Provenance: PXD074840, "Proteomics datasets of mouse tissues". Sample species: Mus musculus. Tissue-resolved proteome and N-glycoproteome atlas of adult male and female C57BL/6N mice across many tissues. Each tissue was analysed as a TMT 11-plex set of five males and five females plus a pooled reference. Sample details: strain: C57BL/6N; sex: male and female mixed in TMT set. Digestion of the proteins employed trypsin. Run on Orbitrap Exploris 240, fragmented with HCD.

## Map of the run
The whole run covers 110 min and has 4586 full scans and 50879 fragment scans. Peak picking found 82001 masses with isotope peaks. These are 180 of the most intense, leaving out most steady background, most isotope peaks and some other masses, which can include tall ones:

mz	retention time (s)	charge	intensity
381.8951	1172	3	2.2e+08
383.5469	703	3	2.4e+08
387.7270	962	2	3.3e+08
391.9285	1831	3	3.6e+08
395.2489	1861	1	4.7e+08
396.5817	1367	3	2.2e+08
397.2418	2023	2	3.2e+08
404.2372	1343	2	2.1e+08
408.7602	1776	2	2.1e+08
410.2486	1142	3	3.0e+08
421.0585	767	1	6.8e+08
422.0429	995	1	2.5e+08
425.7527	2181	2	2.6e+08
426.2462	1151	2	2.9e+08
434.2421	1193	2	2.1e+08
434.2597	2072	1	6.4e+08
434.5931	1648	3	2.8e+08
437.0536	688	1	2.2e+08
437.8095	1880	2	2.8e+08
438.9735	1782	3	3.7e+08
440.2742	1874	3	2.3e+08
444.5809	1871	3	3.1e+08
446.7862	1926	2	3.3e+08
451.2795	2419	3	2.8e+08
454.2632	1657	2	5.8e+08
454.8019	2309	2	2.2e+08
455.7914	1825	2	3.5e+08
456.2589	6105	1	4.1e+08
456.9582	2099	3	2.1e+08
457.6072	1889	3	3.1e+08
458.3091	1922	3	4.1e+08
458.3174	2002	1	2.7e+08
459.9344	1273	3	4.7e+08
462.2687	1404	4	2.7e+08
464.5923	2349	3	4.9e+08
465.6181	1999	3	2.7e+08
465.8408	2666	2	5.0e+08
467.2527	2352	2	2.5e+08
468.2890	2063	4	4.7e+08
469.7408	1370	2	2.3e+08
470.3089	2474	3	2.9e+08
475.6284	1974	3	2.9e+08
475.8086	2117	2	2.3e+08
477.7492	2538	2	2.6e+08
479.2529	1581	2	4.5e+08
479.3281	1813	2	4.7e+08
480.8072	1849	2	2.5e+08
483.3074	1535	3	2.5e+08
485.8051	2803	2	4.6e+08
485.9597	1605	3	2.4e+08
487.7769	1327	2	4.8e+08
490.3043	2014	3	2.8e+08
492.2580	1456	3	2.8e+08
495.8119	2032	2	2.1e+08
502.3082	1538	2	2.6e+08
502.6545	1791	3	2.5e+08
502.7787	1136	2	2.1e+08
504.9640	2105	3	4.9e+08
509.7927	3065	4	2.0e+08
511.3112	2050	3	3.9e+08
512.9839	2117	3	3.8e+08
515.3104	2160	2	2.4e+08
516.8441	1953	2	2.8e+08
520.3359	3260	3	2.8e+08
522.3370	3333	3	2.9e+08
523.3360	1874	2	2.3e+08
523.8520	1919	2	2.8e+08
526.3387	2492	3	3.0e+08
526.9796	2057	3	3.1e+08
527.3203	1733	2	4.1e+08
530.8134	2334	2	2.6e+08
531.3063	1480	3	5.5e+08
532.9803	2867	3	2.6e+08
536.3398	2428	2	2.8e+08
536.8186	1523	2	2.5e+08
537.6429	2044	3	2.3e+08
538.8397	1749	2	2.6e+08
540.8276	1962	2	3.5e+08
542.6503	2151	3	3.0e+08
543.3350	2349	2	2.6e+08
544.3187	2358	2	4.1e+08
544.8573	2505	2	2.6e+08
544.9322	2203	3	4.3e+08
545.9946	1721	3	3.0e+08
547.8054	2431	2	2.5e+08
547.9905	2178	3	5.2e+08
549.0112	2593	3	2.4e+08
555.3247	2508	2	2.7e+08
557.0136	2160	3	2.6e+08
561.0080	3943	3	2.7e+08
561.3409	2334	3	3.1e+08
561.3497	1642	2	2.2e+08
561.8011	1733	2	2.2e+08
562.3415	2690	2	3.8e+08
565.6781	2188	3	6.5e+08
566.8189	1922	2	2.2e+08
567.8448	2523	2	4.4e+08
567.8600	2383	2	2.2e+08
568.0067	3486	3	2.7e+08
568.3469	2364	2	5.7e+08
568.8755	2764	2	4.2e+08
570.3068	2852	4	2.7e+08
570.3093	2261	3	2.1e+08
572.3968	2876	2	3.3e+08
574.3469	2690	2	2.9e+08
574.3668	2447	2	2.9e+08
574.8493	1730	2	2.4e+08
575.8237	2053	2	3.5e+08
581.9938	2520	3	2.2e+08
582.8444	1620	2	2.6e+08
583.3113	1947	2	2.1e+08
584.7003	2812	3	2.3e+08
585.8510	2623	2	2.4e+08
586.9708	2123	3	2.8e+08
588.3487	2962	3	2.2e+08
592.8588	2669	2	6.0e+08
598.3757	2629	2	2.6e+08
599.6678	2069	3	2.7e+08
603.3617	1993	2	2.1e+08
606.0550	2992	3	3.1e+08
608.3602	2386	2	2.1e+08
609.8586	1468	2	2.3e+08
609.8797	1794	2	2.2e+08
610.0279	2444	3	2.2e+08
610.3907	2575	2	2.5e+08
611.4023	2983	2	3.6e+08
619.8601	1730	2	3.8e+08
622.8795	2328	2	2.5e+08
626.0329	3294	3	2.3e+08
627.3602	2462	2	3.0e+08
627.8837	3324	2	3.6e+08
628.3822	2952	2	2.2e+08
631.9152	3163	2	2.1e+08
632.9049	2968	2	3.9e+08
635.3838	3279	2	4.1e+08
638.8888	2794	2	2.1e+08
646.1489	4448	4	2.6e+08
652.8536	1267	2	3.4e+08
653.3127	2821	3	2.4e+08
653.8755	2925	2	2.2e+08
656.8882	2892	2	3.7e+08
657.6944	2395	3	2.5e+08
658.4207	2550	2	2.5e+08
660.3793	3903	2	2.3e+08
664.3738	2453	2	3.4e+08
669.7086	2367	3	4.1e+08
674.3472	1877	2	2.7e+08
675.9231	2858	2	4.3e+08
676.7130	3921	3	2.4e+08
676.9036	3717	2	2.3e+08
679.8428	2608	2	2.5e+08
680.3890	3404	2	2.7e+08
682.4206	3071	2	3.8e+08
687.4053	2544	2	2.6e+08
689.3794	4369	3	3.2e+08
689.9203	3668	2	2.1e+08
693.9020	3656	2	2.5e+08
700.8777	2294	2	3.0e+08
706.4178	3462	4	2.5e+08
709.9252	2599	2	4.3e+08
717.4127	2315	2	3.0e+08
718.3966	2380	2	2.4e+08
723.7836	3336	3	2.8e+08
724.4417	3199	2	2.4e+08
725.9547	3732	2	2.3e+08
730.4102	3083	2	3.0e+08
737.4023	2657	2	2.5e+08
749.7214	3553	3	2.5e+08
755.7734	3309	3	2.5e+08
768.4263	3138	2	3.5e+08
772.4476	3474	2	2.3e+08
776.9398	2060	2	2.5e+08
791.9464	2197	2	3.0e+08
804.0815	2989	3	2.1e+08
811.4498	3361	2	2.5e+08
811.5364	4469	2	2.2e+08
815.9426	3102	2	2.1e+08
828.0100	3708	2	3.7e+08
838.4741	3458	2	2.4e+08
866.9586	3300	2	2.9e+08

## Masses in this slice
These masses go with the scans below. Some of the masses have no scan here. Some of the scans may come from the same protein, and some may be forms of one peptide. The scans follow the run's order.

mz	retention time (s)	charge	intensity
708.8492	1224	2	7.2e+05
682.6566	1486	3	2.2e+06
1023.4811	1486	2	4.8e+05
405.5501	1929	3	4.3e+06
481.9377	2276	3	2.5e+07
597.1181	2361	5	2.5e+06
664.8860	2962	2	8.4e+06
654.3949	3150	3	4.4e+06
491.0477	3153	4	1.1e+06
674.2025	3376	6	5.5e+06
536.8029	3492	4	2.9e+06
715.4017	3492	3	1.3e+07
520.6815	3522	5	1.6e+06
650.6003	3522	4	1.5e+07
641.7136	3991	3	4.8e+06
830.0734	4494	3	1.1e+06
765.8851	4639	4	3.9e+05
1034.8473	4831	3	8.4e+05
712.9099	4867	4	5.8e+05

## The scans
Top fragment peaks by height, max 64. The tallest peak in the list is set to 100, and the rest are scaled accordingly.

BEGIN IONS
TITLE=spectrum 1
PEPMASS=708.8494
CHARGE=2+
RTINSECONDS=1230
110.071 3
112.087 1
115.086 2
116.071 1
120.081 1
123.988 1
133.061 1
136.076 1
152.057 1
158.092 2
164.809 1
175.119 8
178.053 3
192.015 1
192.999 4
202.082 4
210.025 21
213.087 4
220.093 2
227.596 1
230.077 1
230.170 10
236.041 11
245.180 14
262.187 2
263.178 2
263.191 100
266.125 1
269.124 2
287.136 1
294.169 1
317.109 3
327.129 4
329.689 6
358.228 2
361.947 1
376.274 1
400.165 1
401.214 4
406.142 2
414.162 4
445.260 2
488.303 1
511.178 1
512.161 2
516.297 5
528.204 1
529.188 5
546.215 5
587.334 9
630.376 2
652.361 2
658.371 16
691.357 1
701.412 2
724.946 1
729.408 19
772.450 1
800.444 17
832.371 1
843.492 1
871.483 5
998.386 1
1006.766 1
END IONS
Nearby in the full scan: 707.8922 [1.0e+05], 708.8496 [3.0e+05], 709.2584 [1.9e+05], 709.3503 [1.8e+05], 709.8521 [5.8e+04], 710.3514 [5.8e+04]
Top hit: [TMT6plex]-GASAAAAAAPDNSN (99%)
Assignments: 133.061: y1, 202.082: y2-18, 220.093: y2, 230.170: tag ion, 317.109: y3-17, 327.129: internal PDN, 358.228: b2, 414.162: internal PDNS, 445.260: b3, 488.303: a4, 516.297: b4, 528.204: y5-18, 529.188: y5-17, 546.215: y5, 587.334: b5, 630.376: a6, 658.371: b6, 701.412: a7, 729.408: b7, 772.450: a8, 800.444: b8, 843.492: a9, 871.483: b9

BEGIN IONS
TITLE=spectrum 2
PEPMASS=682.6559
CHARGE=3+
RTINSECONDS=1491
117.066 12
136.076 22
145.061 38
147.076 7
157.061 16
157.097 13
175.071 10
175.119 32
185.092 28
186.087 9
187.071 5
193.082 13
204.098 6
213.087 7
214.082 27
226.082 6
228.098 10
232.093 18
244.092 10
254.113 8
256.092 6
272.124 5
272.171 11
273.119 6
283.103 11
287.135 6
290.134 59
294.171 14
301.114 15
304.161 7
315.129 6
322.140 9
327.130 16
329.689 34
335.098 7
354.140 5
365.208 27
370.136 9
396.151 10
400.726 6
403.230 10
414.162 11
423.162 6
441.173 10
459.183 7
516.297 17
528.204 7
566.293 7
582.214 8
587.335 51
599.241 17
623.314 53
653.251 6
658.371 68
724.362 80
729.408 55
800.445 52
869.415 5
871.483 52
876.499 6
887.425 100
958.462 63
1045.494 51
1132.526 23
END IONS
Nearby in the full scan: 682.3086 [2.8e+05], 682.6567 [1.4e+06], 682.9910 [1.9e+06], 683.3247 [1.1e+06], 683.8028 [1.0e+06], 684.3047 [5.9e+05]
Compared with scan 1, the neutral mass is about 629.26 Da heavier. The peaks in common include that scan's b4, b5, b6, b7, b8 and b9.
Top hit: [TMT6plex]-GASAAAAAAPDNSNAASEPSS (90%)
Assignments: 175.071: y2-18, 193.082: y2, 272.124: y3-18, 273.119: internal SNA, 290.134: y3, 327.130: internal PDN, 414.162: internal PDNS, 516.297: b4, 528.204: internal PDNSN, 587.335: b5, 599.241: internal PDNSNA, 658.371: b6, 729.408: b7, 800.445: b8, 871.483: b9

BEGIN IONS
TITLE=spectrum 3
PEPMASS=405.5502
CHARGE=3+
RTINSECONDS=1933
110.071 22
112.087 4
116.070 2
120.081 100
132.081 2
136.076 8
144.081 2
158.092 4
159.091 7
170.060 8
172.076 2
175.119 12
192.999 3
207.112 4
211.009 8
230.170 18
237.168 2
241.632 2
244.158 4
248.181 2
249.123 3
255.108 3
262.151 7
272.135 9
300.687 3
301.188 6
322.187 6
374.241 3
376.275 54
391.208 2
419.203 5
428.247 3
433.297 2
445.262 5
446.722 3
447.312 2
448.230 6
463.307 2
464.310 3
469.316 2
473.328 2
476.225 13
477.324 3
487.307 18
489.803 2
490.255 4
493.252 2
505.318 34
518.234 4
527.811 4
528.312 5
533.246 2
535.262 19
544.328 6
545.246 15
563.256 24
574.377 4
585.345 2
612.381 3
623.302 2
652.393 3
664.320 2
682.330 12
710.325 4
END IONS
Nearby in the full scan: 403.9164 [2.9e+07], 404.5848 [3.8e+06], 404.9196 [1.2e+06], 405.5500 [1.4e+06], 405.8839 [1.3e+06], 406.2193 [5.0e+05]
Top hit: RDFGSFEK[TMT6plex] (99%)
Assignments: 112.087: immonium R-17, 120.081: immonium F, 230.170: tag ion, 244.158: y2-18(2+), 255.108: b2-17, 272.135: b2, 376.275: y1, 391.208: a3, 419.203: b3, 448.230: a4, 476.225: b4, 487.307: y2-18, 505.318: y2, 535.262: a5, 545.246: b5-18, 563.256: b5, 652.393: y3, 682.330: a6, 710.325: b6

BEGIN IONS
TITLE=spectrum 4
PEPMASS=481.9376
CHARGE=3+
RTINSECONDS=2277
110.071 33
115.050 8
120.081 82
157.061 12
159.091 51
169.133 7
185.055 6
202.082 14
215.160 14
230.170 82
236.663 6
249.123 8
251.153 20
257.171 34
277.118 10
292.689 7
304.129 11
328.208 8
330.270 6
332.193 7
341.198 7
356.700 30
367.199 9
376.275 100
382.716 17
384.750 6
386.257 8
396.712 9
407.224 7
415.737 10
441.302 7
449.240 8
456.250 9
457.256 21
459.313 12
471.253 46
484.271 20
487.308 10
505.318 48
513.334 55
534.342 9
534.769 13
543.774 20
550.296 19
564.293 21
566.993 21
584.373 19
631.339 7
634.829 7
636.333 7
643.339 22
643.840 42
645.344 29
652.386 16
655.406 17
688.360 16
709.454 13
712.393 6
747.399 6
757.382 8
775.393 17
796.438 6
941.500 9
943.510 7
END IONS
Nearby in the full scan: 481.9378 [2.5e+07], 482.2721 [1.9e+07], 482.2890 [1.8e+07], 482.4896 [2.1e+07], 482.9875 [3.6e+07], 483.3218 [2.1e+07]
Compared with scan 3, this peptide measures about 229.16 Da heavier. The peaks in common include scan 3's y1, y2 and y3.
Top hit: [TMT6plex]-RDFGSFEK[TMT6plex] (99%)
Assignments: 120.081: immonium F, 230.170: tag ion, 251.153: b2(2+), 376.275: y1, 396.712: b5(2+), 484.271: b2-17, 487.308: y2-18, 505.318: y2, 534.769: b7(2+), 631.339: b3-17, 652.386: y3, 688.360: b4-17, 775.393: b5-17, 796.438: y5, 943.510: y6

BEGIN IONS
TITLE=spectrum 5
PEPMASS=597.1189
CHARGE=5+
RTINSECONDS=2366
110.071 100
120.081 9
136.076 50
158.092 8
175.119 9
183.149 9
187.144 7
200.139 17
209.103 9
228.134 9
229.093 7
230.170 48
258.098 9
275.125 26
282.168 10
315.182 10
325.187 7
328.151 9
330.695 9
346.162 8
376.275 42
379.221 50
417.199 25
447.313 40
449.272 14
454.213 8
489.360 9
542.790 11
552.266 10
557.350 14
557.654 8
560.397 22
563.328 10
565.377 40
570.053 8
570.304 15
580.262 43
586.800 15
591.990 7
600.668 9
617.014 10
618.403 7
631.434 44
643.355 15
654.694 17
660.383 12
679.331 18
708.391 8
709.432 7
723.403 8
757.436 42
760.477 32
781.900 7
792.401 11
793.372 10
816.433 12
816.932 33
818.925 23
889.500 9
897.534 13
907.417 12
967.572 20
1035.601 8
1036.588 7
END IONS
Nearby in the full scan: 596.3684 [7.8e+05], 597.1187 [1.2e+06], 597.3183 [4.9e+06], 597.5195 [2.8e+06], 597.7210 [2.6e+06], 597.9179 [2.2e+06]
Top hit: HHAAYVNNLNATEEK[TMT6plex]YHEALAK[TMT6plex] (99%)
Assignments: 110.071: immonium H, 136.076: immonium Y, 200.139: internal NL-28, 209.103: b4(2+), 228.134: internal NL, 229.093: internal NN, 230.170: tag ion, 275.125: b2, 328.151: b3-18, 346.162: b3, 376.275: y1, 417.199: b4, 447.313: y2, 449.272: y6(2+), 454.213: b8(2+), 552.266: a5, 560.397: y3, 580.262: b5, 631.434: y4, 654.694: y13(3+), 679.331: b6, 709.432: y8(2+), 760.477: y5, 793.372: b7, 897.534: y6, 907.417: b8

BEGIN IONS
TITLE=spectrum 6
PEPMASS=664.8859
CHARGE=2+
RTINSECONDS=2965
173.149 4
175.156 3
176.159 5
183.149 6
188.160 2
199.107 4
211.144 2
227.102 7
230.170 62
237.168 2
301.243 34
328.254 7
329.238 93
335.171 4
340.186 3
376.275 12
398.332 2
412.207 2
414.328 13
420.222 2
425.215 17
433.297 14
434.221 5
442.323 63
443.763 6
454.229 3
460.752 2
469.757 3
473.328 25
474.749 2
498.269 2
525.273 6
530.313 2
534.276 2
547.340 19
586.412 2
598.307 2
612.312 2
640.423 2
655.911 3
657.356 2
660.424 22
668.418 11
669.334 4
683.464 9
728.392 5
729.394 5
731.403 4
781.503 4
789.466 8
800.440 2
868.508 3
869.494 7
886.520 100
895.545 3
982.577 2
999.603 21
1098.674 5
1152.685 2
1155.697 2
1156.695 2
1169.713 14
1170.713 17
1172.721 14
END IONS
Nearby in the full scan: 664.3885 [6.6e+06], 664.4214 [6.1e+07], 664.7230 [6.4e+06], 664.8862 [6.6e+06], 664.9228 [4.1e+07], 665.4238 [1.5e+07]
Top hit: [TMT6plex]-LTSFSGMK[TMT6plex] (60%)
Assignments: 230.170: tag ion, 376.275: y1
Probable second peptide in the scan: [TMT6plex]-VIPELNGK[TMT6plex]/2 at m/z 664.42, with 433.297: y2, 442.323: b2, 547.340: y3, 660.424: y4, 668.418: b4, 781.503: b5, 789.466: y5, 886.520: y6, 895.545: b6, 999.603: y7

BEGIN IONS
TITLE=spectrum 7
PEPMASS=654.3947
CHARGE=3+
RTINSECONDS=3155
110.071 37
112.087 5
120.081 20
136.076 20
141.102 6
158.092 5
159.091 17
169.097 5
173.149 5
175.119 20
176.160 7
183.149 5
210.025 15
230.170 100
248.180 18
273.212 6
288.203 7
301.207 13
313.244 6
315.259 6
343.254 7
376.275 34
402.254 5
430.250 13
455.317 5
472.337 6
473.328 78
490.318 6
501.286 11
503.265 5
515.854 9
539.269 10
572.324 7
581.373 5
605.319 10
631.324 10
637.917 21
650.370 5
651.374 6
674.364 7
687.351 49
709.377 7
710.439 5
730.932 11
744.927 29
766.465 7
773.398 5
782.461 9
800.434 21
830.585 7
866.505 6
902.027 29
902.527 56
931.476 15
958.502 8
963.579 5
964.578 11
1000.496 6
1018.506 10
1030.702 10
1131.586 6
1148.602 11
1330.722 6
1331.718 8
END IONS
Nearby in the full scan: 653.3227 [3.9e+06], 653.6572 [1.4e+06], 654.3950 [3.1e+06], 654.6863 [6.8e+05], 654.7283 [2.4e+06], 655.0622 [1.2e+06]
Top hit: [TMT6plex]-AEAADLMSLK[TMT6plex]PK[TMT6plex] (99%)
Assignments: 230.170: tag ion, 273.212: a1, 301.207: b1, 376.275: y1, 402.254: a2, 430.250: b2, 455.317: y2-18, 472.337: y4(2+), 473.328: y2, 501.286: b3, 515.854: y5(2+), 572.324: b4, 581.373: y6(2+), 637.917: y7(2+), 687.351: b5, 744.927: b10(2+), 766.465: y10(2+), 800.434: b6, 830.585: y3, 931.476: b7, 1000.496: b8-18, 1018.506: b8, 1030.702: y5, 1131.586: b9

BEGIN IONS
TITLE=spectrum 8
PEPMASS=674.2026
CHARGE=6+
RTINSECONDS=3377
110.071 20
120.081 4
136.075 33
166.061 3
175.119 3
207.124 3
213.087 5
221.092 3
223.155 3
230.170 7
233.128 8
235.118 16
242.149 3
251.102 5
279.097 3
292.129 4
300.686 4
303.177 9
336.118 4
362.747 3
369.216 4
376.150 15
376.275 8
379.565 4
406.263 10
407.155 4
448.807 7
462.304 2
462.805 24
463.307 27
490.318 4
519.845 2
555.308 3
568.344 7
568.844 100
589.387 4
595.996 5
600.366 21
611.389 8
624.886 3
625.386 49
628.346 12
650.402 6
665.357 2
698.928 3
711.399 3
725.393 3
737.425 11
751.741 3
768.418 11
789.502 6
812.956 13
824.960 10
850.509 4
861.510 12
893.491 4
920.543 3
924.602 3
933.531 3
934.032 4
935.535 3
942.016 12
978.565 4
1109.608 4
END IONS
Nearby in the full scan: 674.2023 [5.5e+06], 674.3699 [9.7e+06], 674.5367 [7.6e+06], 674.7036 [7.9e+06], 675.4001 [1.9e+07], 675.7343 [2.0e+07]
Top hit: [TMT6plex]-K[TMT6plex]HSLPDLPYDYGALEPHINAQIMQLHHSK[TMT6plex] (99%)
Assignments: 110.071: immonium H, 136.075: immonium Y, 207.124: internal PH-28, 213.087: internal PD, 221.092: internal YG, 223.155: y2-18(2+), 230.170: tag ion, 235.118: internal PH, 242.149: internal QI, 251.102: internal YD-28, 279.097: internal YD, 292.129: internal YGA, 300.686: y3(2+), 336.118: internal DYG, 362.747: b2(2+), 369.216: y4(2+), 376.150: internal PYD, 376.275: y1, 379.565: b6(3+), 406.263: b3(2+), 407.155: internal DYGA, 462.805: b4(2+), 463.307: y2, 555.308: y7(2+), 568.844: b6(2+), 595.996: y13(3+), 600.366: y3, 625.386: b7(2+), 628.346: y14(3+), 711.399: y10(2+), 737.425: y4, 751.741: y18(3+), 768.418: y11(2+), 812.956: b10(2+), 824.960: y12(2+), 850.509: y5, 893.491: y13(2+), 924.602: b4, 942.016: y14(2+), 978.565: y6, 1109.608: y7

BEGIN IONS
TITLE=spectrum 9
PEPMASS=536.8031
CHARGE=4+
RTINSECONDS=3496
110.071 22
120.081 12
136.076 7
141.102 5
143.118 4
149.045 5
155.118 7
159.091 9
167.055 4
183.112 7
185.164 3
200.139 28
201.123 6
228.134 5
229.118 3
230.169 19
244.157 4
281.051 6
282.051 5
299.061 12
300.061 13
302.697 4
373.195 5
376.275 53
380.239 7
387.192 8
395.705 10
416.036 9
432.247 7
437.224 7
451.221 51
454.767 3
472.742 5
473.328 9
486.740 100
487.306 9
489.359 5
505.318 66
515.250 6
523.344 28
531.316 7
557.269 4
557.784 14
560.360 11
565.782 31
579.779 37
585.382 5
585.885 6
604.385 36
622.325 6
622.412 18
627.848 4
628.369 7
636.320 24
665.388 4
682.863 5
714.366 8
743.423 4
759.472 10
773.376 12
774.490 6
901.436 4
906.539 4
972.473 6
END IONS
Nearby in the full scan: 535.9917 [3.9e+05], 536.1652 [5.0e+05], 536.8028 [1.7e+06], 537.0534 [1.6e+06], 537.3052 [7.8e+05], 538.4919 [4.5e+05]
Top hit: [TMT6plex]-YGEGHQAWIVGIVEK[TMT6plex] (99%)
Assignments: 110.071: immonium H, 136.076: immonium Y, 159.091: immonium W, 201.123: internal VE-28, 229.118: internal VE, 230.169: tag ion, 244.157: y2-18(2+), 302.697: y3(2+), 376.275: y1, 387.192: b5(2+), 432.247: b2-18, 451.221: b6(2+), 486.740: b7(2+), 487.306: y2-18, 505.318: y2, 579.779: b8(2+), 604.385: y3, 636.320: b4, 714.366: b11(2+), 773.376: b5, 774.490: y5, 901.436: b6, 972.473: b7

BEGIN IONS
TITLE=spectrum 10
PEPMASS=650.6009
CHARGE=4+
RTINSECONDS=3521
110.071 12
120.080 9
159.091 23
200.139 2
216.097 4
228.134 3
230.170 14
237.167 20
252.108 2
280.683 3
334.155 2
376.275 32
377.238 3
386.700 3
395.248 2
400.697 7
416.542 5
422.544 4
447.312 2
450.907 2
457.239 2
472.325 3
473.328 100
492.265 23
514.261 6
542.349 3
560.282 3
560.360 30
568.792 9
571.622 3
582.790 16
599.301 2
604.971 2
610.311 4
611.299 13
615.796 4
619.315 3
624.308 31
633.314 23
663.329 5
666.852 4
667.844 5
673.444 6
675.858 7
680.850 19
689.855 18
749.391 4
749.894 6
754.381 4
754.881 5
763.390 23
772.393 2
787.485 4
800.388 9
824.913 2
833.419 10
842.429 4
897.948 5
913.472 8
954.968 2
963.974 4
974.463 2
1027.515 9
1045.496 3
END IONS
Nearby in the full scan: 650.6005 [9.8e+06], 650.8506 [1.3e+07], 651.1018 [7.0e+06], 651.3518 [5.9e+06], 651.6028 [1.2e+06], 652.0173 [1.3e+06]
Top hit: [TMT6plex]-FN[Deamidated]GGGHINHTIFWTNLSPK[TMT6plex] (99%)
Assignments: 110.071: immonium H, 120.080: immonium F, 159.091: immonium W, 200.139: internal IN-28, 216.097: internal TN, 228.134: internal IN, 230.170: tag ion, 237.167: y2(2+), 252.108: internal NH, 280.683: y3(2+), 334.155: internal FW, 376.275: y1, 377.238: b1, 400.697: b6(2+), 422.544: b10(3+), 457.239: b7(2+), 473.328: y2, 492.265: b2, 514.261: b8(2+), 542.349: y3-18, 560.360: y3, 582.790: b9(2+), 604.971: b14(3+), 624.308: b10-18(2+), 633.314: b10(2+), 663.329: b5, 673.444: y4, 680.850: b11-18(2+), 689.855: b11(2+), 754.381: b12-18(2+), 754.881: b12-17(2+), 763.390: b12(2+), 772.393: a6, 787.485: y5, 800.388: b6, 897.948: b14-18(2+), 913.472: b7, 954.968: b15-18(2+), 963.974: b15(2+), 1027.515: b8

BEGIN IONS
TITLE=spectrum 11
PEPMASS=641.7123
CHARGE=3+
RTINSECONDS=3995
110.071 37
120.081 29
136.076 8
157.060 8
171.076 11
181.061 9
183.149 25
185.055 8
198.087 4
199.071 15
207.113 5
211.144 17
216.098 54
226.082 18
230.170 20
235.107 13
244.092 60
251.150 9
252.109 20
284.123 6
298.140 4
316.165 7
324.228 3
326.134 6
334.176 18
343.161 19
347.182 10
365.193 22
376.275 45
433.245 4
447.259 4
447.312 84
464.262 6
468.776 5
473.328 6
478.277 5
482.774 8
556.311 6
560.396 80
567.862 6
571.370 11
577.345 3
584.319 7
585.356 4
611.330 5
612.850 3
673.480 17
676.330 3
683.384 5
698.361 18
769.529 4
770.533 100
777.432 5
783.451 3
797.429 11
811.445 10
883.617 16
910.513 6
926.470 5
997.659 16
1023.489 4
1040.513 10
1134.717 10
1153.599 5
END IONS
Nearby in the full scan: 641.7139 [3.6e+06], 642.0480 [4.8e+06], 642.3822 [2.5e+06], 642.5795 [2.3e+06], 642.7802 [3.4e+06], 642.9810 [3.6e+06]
Top hit: NEVSFVIHNLPIIAK[TMT6plex] (99%)
Assignments: 110.071: immonium H, 120.081: immonium F, 183.149: internal LP-28, 207.113: internal SF-28, 211.144: internal LP, 216.098: a2, 226.082: b2-18, 230.170: tag ion, 235.107: internal SF, 244.092: b2, 251.150: internal IH, 252.109: internal HN, 316.165: internal VSF-18, 324.228: internal LPI, 326.134: b3-17, 334.176: internal VSF, 343.161: b3, 365.193: internal IHN, 376.275: y1, 433.245: internal VSFV, 447.259: internal SFVI, 447.312: y2, 464.262: internal VIHN, 478.277: internal IHNL, 560.396: y3, 567.862: y8(2+), 673.480: y4, 676.330: b6, 770.533: y5, 883.617: y6, 926.470: b8, 997.659: y7, 1023.489: b9-17, 1040.513: b9, 1134.717: y8, 1153.599: b10

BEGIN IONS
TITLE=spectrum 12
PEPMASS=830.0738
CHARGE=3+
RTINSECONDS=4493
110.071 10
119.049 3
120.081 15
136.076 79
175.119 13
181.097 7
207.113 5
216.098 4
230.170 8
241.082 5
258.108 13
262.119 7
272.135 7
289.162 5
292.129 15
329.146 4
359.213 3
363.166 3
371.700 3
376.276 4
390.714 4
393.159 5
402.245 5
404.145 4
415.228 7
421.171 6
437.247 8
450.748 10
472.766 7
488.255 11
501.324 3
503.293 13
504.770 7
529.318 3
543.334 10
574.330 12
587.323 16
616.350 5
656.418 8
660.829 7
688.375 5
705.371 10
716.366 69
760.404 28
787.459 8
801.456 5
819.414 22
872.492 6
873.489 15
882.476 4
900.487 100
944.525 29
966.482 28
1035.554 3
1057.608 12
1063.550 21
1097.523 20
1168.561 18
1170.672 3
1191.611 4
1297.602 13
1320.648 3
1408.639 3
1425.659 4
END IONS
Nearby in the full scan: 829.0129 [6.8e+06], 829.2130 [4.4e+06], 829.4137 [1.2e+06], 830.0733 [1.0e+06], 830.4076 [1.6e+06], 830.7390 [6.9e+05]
Top hit: [TMT6plex]-EEVELAYQEAMFNMATLNR (99%)
Assignments: 120.081: immonium F, 136.076: immonium Y, 175.119: y1, 230.170: tag ion, 258.108: internal QE, 262.119: internal FN, 272.135: y2-17, 289.162: y2, 292.129: internal YQ, 329.146: internal QEA, 359.213: b1, 363.166: internal AYQ, 393.159: internal MFN, 402.245: y3, 421.171: internal YQE, 488.255: b2, 503.293: y4, 574.330: y5, 587.323: b3, 688.375: a4, 705.371: y6, 716.366: b4, 819.414: y7, 872.492: a6, 882.476: b6-18, 900.487: b6, 966.482: y8, 1035.554: a7, 1063.550: b7, 1097.523: y9, 1168.561: y10, 1191.611: b8, 1297.602: y11, 1320.648: b9, 1408.639: y12-17, 1425.659: y12

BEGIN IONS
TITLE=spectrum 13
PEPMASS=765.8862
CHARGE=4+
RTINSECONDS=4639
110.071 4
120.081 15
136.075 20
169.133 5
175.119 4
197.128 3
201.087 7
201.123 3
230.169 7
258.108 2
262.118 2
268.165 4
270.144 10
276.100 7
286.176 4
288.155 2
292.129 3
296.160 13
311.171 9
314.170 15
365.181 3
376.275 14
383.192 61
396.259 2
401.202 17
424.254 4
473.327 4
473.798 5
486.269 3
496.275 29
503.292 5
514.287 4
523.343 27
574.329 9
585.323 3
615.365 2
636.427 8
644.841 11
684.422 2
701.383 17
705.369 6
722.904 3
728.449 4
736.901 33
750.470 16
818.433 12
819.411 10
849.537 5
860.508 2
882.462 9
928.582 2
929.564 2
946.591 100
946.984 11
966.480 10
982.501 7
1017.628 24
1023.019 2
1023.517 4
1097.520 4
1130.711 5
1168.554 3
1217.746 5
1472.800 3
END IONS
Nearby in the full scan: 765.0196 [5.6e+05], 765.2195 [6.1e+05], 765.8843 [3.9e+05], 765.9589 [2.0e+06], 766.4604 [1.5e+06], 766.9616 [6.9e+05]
Relative to scan 12, the neutral mass is about 572.32 Da heavier. Recurring here: scan 12's y1, y4, y5, y6, y7, y8, y9 and y10. Shifted by that mass: that scan's b6 to 1472.800 (b11 here).
Top hit: [TMT6plex]-MVVSREEVELAYQEAMFNMATLNR (99%)
Assignments: 120.081: immonium F, 136.075: immonium Y, 175.119: y1, 230.169: tag ion, 268.165: internal VVS-18, 286.176: internal VVS, 296.160: internal ELA-18, 314.170: internal ELA, 401.202: y7-18(2+), 486.269: y4-17, 503.292: y4, 574.329: y5, 644.841: b9(2+), 701.383: b10(2+), 705.369: y6, 736.901: b11(2+), 818.433: b12(2+), 819.411: y7, 882.462: b13(2+), 946.984: b14(2+), 966.480: y8, 982.501: b15(2+), 1097.520: y9, 1168.554: y10, 1472.800: b11

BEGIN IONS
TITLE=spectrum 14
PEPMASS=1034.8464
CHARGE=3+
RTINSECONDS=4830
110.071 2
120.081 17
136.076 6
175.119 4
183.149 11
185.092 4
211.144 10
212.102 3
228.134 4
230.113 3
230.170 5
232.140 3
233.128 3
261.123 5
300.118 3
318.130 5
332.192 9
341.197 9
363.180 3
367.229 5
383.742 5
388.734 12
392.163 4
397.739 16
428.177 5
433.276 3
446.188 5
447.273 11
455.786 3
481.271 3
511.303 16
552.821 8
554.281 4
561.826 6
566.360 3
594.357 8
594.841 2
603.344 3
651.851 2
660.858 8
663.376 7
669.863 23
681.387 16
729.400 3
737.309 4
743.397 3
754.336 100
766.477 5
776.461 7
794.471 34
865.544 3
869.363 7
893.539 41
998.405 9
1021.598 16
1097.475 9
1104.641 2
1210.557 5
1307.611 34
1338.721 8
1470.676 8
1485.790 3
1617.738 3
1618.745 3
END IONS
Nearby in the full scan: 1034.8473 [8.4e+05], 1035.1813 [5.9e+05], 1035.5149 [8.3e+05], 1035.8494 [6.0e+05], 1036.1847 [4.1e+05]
Top hit: [TMT6plex]-HGGLSLVQTTDFFYPLVEDPYMMGR (99%)
Assignments: 110.071: immonium H, 120.081: immonium F, 136.076: immonium Y, 175.119: y1, 183.149: internal PL-28, 211.144: internal PL, 212.102: internal QT-18, 228.134: internal VQ, 230.113: internal QT, 230.170: tag ion, 232.140: y2, 233.128: internal YP-28, 261.123: internal YP, 300.118: internal TTD-18, 318.130: internal TTD, 332.192: b5-18(2+), 341.197: b5(2+), 363.180: y3, 367.229: b1, 388.734: b6-18(2+), 392.163: internal PYM, 397.739: b6(2+), 446.188: internal QTTD, 447.273: b7(2+), 481.271: b3, 511.303: b8(2+), 552.821: b9-18(2+), 554.281: internal PLVED, 561.826: b9(2+), 566.360: a4, 594.357: b4, 603.344: b10-18(2+), 660.858: b11-18(2+), 663.376: b5-18, 669.863: b11(2+), 681.387: b5, 737.309: y6-17, 743.397: b12(2+), 754.336: y6, 766.477: a6, 776.461: b6-18, 794.471: b6, 865.544: a7, 869.363: y7, 893.539: b7, 998.405: y8, 1021.598: b8, 1097.475: y9, 1104.641: b9-18, 1210.557: y10, 1307.611: y11, 1338.721: b11, 1470.676: y12, 1485.790: b12, 1617.738: y13, 1618.745: y13+i

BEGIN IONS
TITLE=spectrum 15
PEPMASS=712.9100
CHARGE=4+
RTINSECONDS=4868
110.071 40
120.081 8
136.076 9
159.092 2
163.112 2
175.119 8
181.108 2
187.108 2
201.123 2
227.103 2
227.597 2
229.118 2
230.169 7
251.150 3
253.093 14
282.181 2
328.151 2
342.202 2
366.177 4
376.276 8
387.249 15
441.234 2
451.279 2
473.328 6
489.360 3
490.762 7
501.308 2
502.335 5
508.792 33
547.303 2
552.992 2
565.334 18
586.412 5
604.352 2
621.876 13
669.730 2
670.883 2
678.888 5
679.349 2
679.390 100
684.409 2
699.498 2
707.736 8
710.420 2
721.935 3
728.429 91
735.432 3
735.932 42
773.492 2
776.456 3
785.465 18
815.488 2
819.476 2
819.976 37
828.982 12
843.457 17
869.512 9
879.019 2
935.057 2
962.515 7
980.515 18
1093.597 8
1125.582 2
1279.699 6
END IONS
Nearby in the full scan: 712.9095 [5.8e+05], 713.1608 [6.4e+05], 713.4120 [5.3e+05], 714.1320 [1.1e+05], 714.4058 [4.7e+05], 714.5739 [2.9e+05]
Top hit: [TMT6plex]-AK[TMT6plex]DQDILDLVSVLHDPETLLR (99%)
Assignments: 110.071: immonium H, 175.119: y1, 187.108: internal VS, 201.123: internal DI-28, 227.103: internal PE, 229.118: internal DI, 230.169: tag ion, 251.150: internal LH, 253.093: internal HD, 328.151: internal PET, 342.202: internal DIL, 366.177: internal LHD, 387.249: b3(2+), 441.234: internal PETL, 451.279: b4(2+), 490.762: y8(2+), 502.335: y4, 508.792: b5(2+), 547.303: y9(2+), 565.334: b6(2+), 621.876: b7(2+), 679.390: b8(2+), 707.736: b15(3+), 710.420: y6-18, 728.429: y6, 735.932: b9(2+), 773.492: b3, 776.456: b10-18(2+), 785.465: b10(2+), 819.976: b11-18(2+), 828.982: b11(2+), 843.457: y7, 869.512: b12-18(2+), 935.057: b13(2+), 980.515: y8, 1093.597: y9, 1279.699: y11

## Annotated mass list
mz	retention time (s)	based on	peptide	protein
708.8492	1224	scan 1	[TMT6plex]-GASAAAAAAPDNSN	Sephs2
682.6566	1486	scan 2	[TMT6plex]-GASAAAAAAPDNSNAASEPSS	Sephs2
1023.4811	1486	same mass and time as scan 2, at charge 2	[TMT6plex]-GASAAAAAAPDNSNAASEPSS	Sephs2
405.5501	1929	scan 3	RDFGSFEK[TMT6plex]	Sod2
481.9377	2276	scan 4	[TMT6plex]-RDFGSFEK[TMT6plex]	Sod2
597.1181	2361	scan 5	HHAAYVNNLNATEEK[TMT6plex]YHEALAK[TMT6plex]	Sod2
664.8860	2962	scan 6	[TMT6plex]-LTSFSGMK[TMT6plex] (uncertain)	Sephs2, if the peptide is right
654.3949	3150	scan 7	[TMT6plex]-AEAADLMSLK[TMT6plex]PK[TMT6plex]	Prxl2a
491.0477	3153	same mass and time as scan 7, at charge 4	[TMT6plex]-AEAADLMSLK[TMT6plex]PK[TMT6plex]	Prxl2a
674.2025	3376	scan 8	[TMT6plex]-K[TMT6plex]HSLPDLPYDYGALEPHINAQIMQLHHSK[TMT6plex]	Sod2
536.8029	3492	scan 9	[TMT6plex]-YGEGHQAWIVGIVEK[TMT6plex]	Sephs2
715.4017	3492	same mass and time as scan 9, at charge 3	[TMT6plex]-YGEGHQAWIVGIVEK[TMT6plex]	Sephs2
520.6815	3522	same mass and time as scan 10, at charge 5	[TMT6plex]-FN[Deamidated]GGGHINHTIFWTNLSPK[TMT6plex]	Sod2
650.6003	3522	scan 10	[TMT6plex]-FN[Deamidated]GGGHINHTIFWTNLSPK[TMT6plex]	Sod2
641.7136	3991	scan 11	NEVSFVIHNLPIIAK[TMT6plex]	Sephs2
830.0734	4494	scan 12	[TMT6plex]-EEVELAYQEAMFNMATLNR	Sephs2
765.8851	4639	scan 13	[TMT6plex]-MVVSREEVELAYQEAMFNMATLNR	Sephs2
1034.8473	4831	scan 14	[TMT6plex]-HGGLSLVQTTDFFYPLVEDPYMMGR	Sephs2
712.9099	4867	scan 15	[TMT6plex]-AK[TMT6plex]DQDILDLVSVLHDPETLLR	Hmbs

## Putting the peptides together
- Scans 1, 2, 9, 11, 12, 13 and 14: 7 peptides of Selenide, water dikinase 2 (Sephs2, P97364). These scans cover residues 131-155, 280-303, 338-352, 398-412 and 432-452 of its 452 residues. Scan 6 may belong here too.
- Scans 3, 4, 5, 8 and 10: 4 peptides of Superoxide dismutase [Mn], mitochondrial (Sod2, P09671). These scans cover residues 25-75, 90-108 and 123-130 of its 222 residues.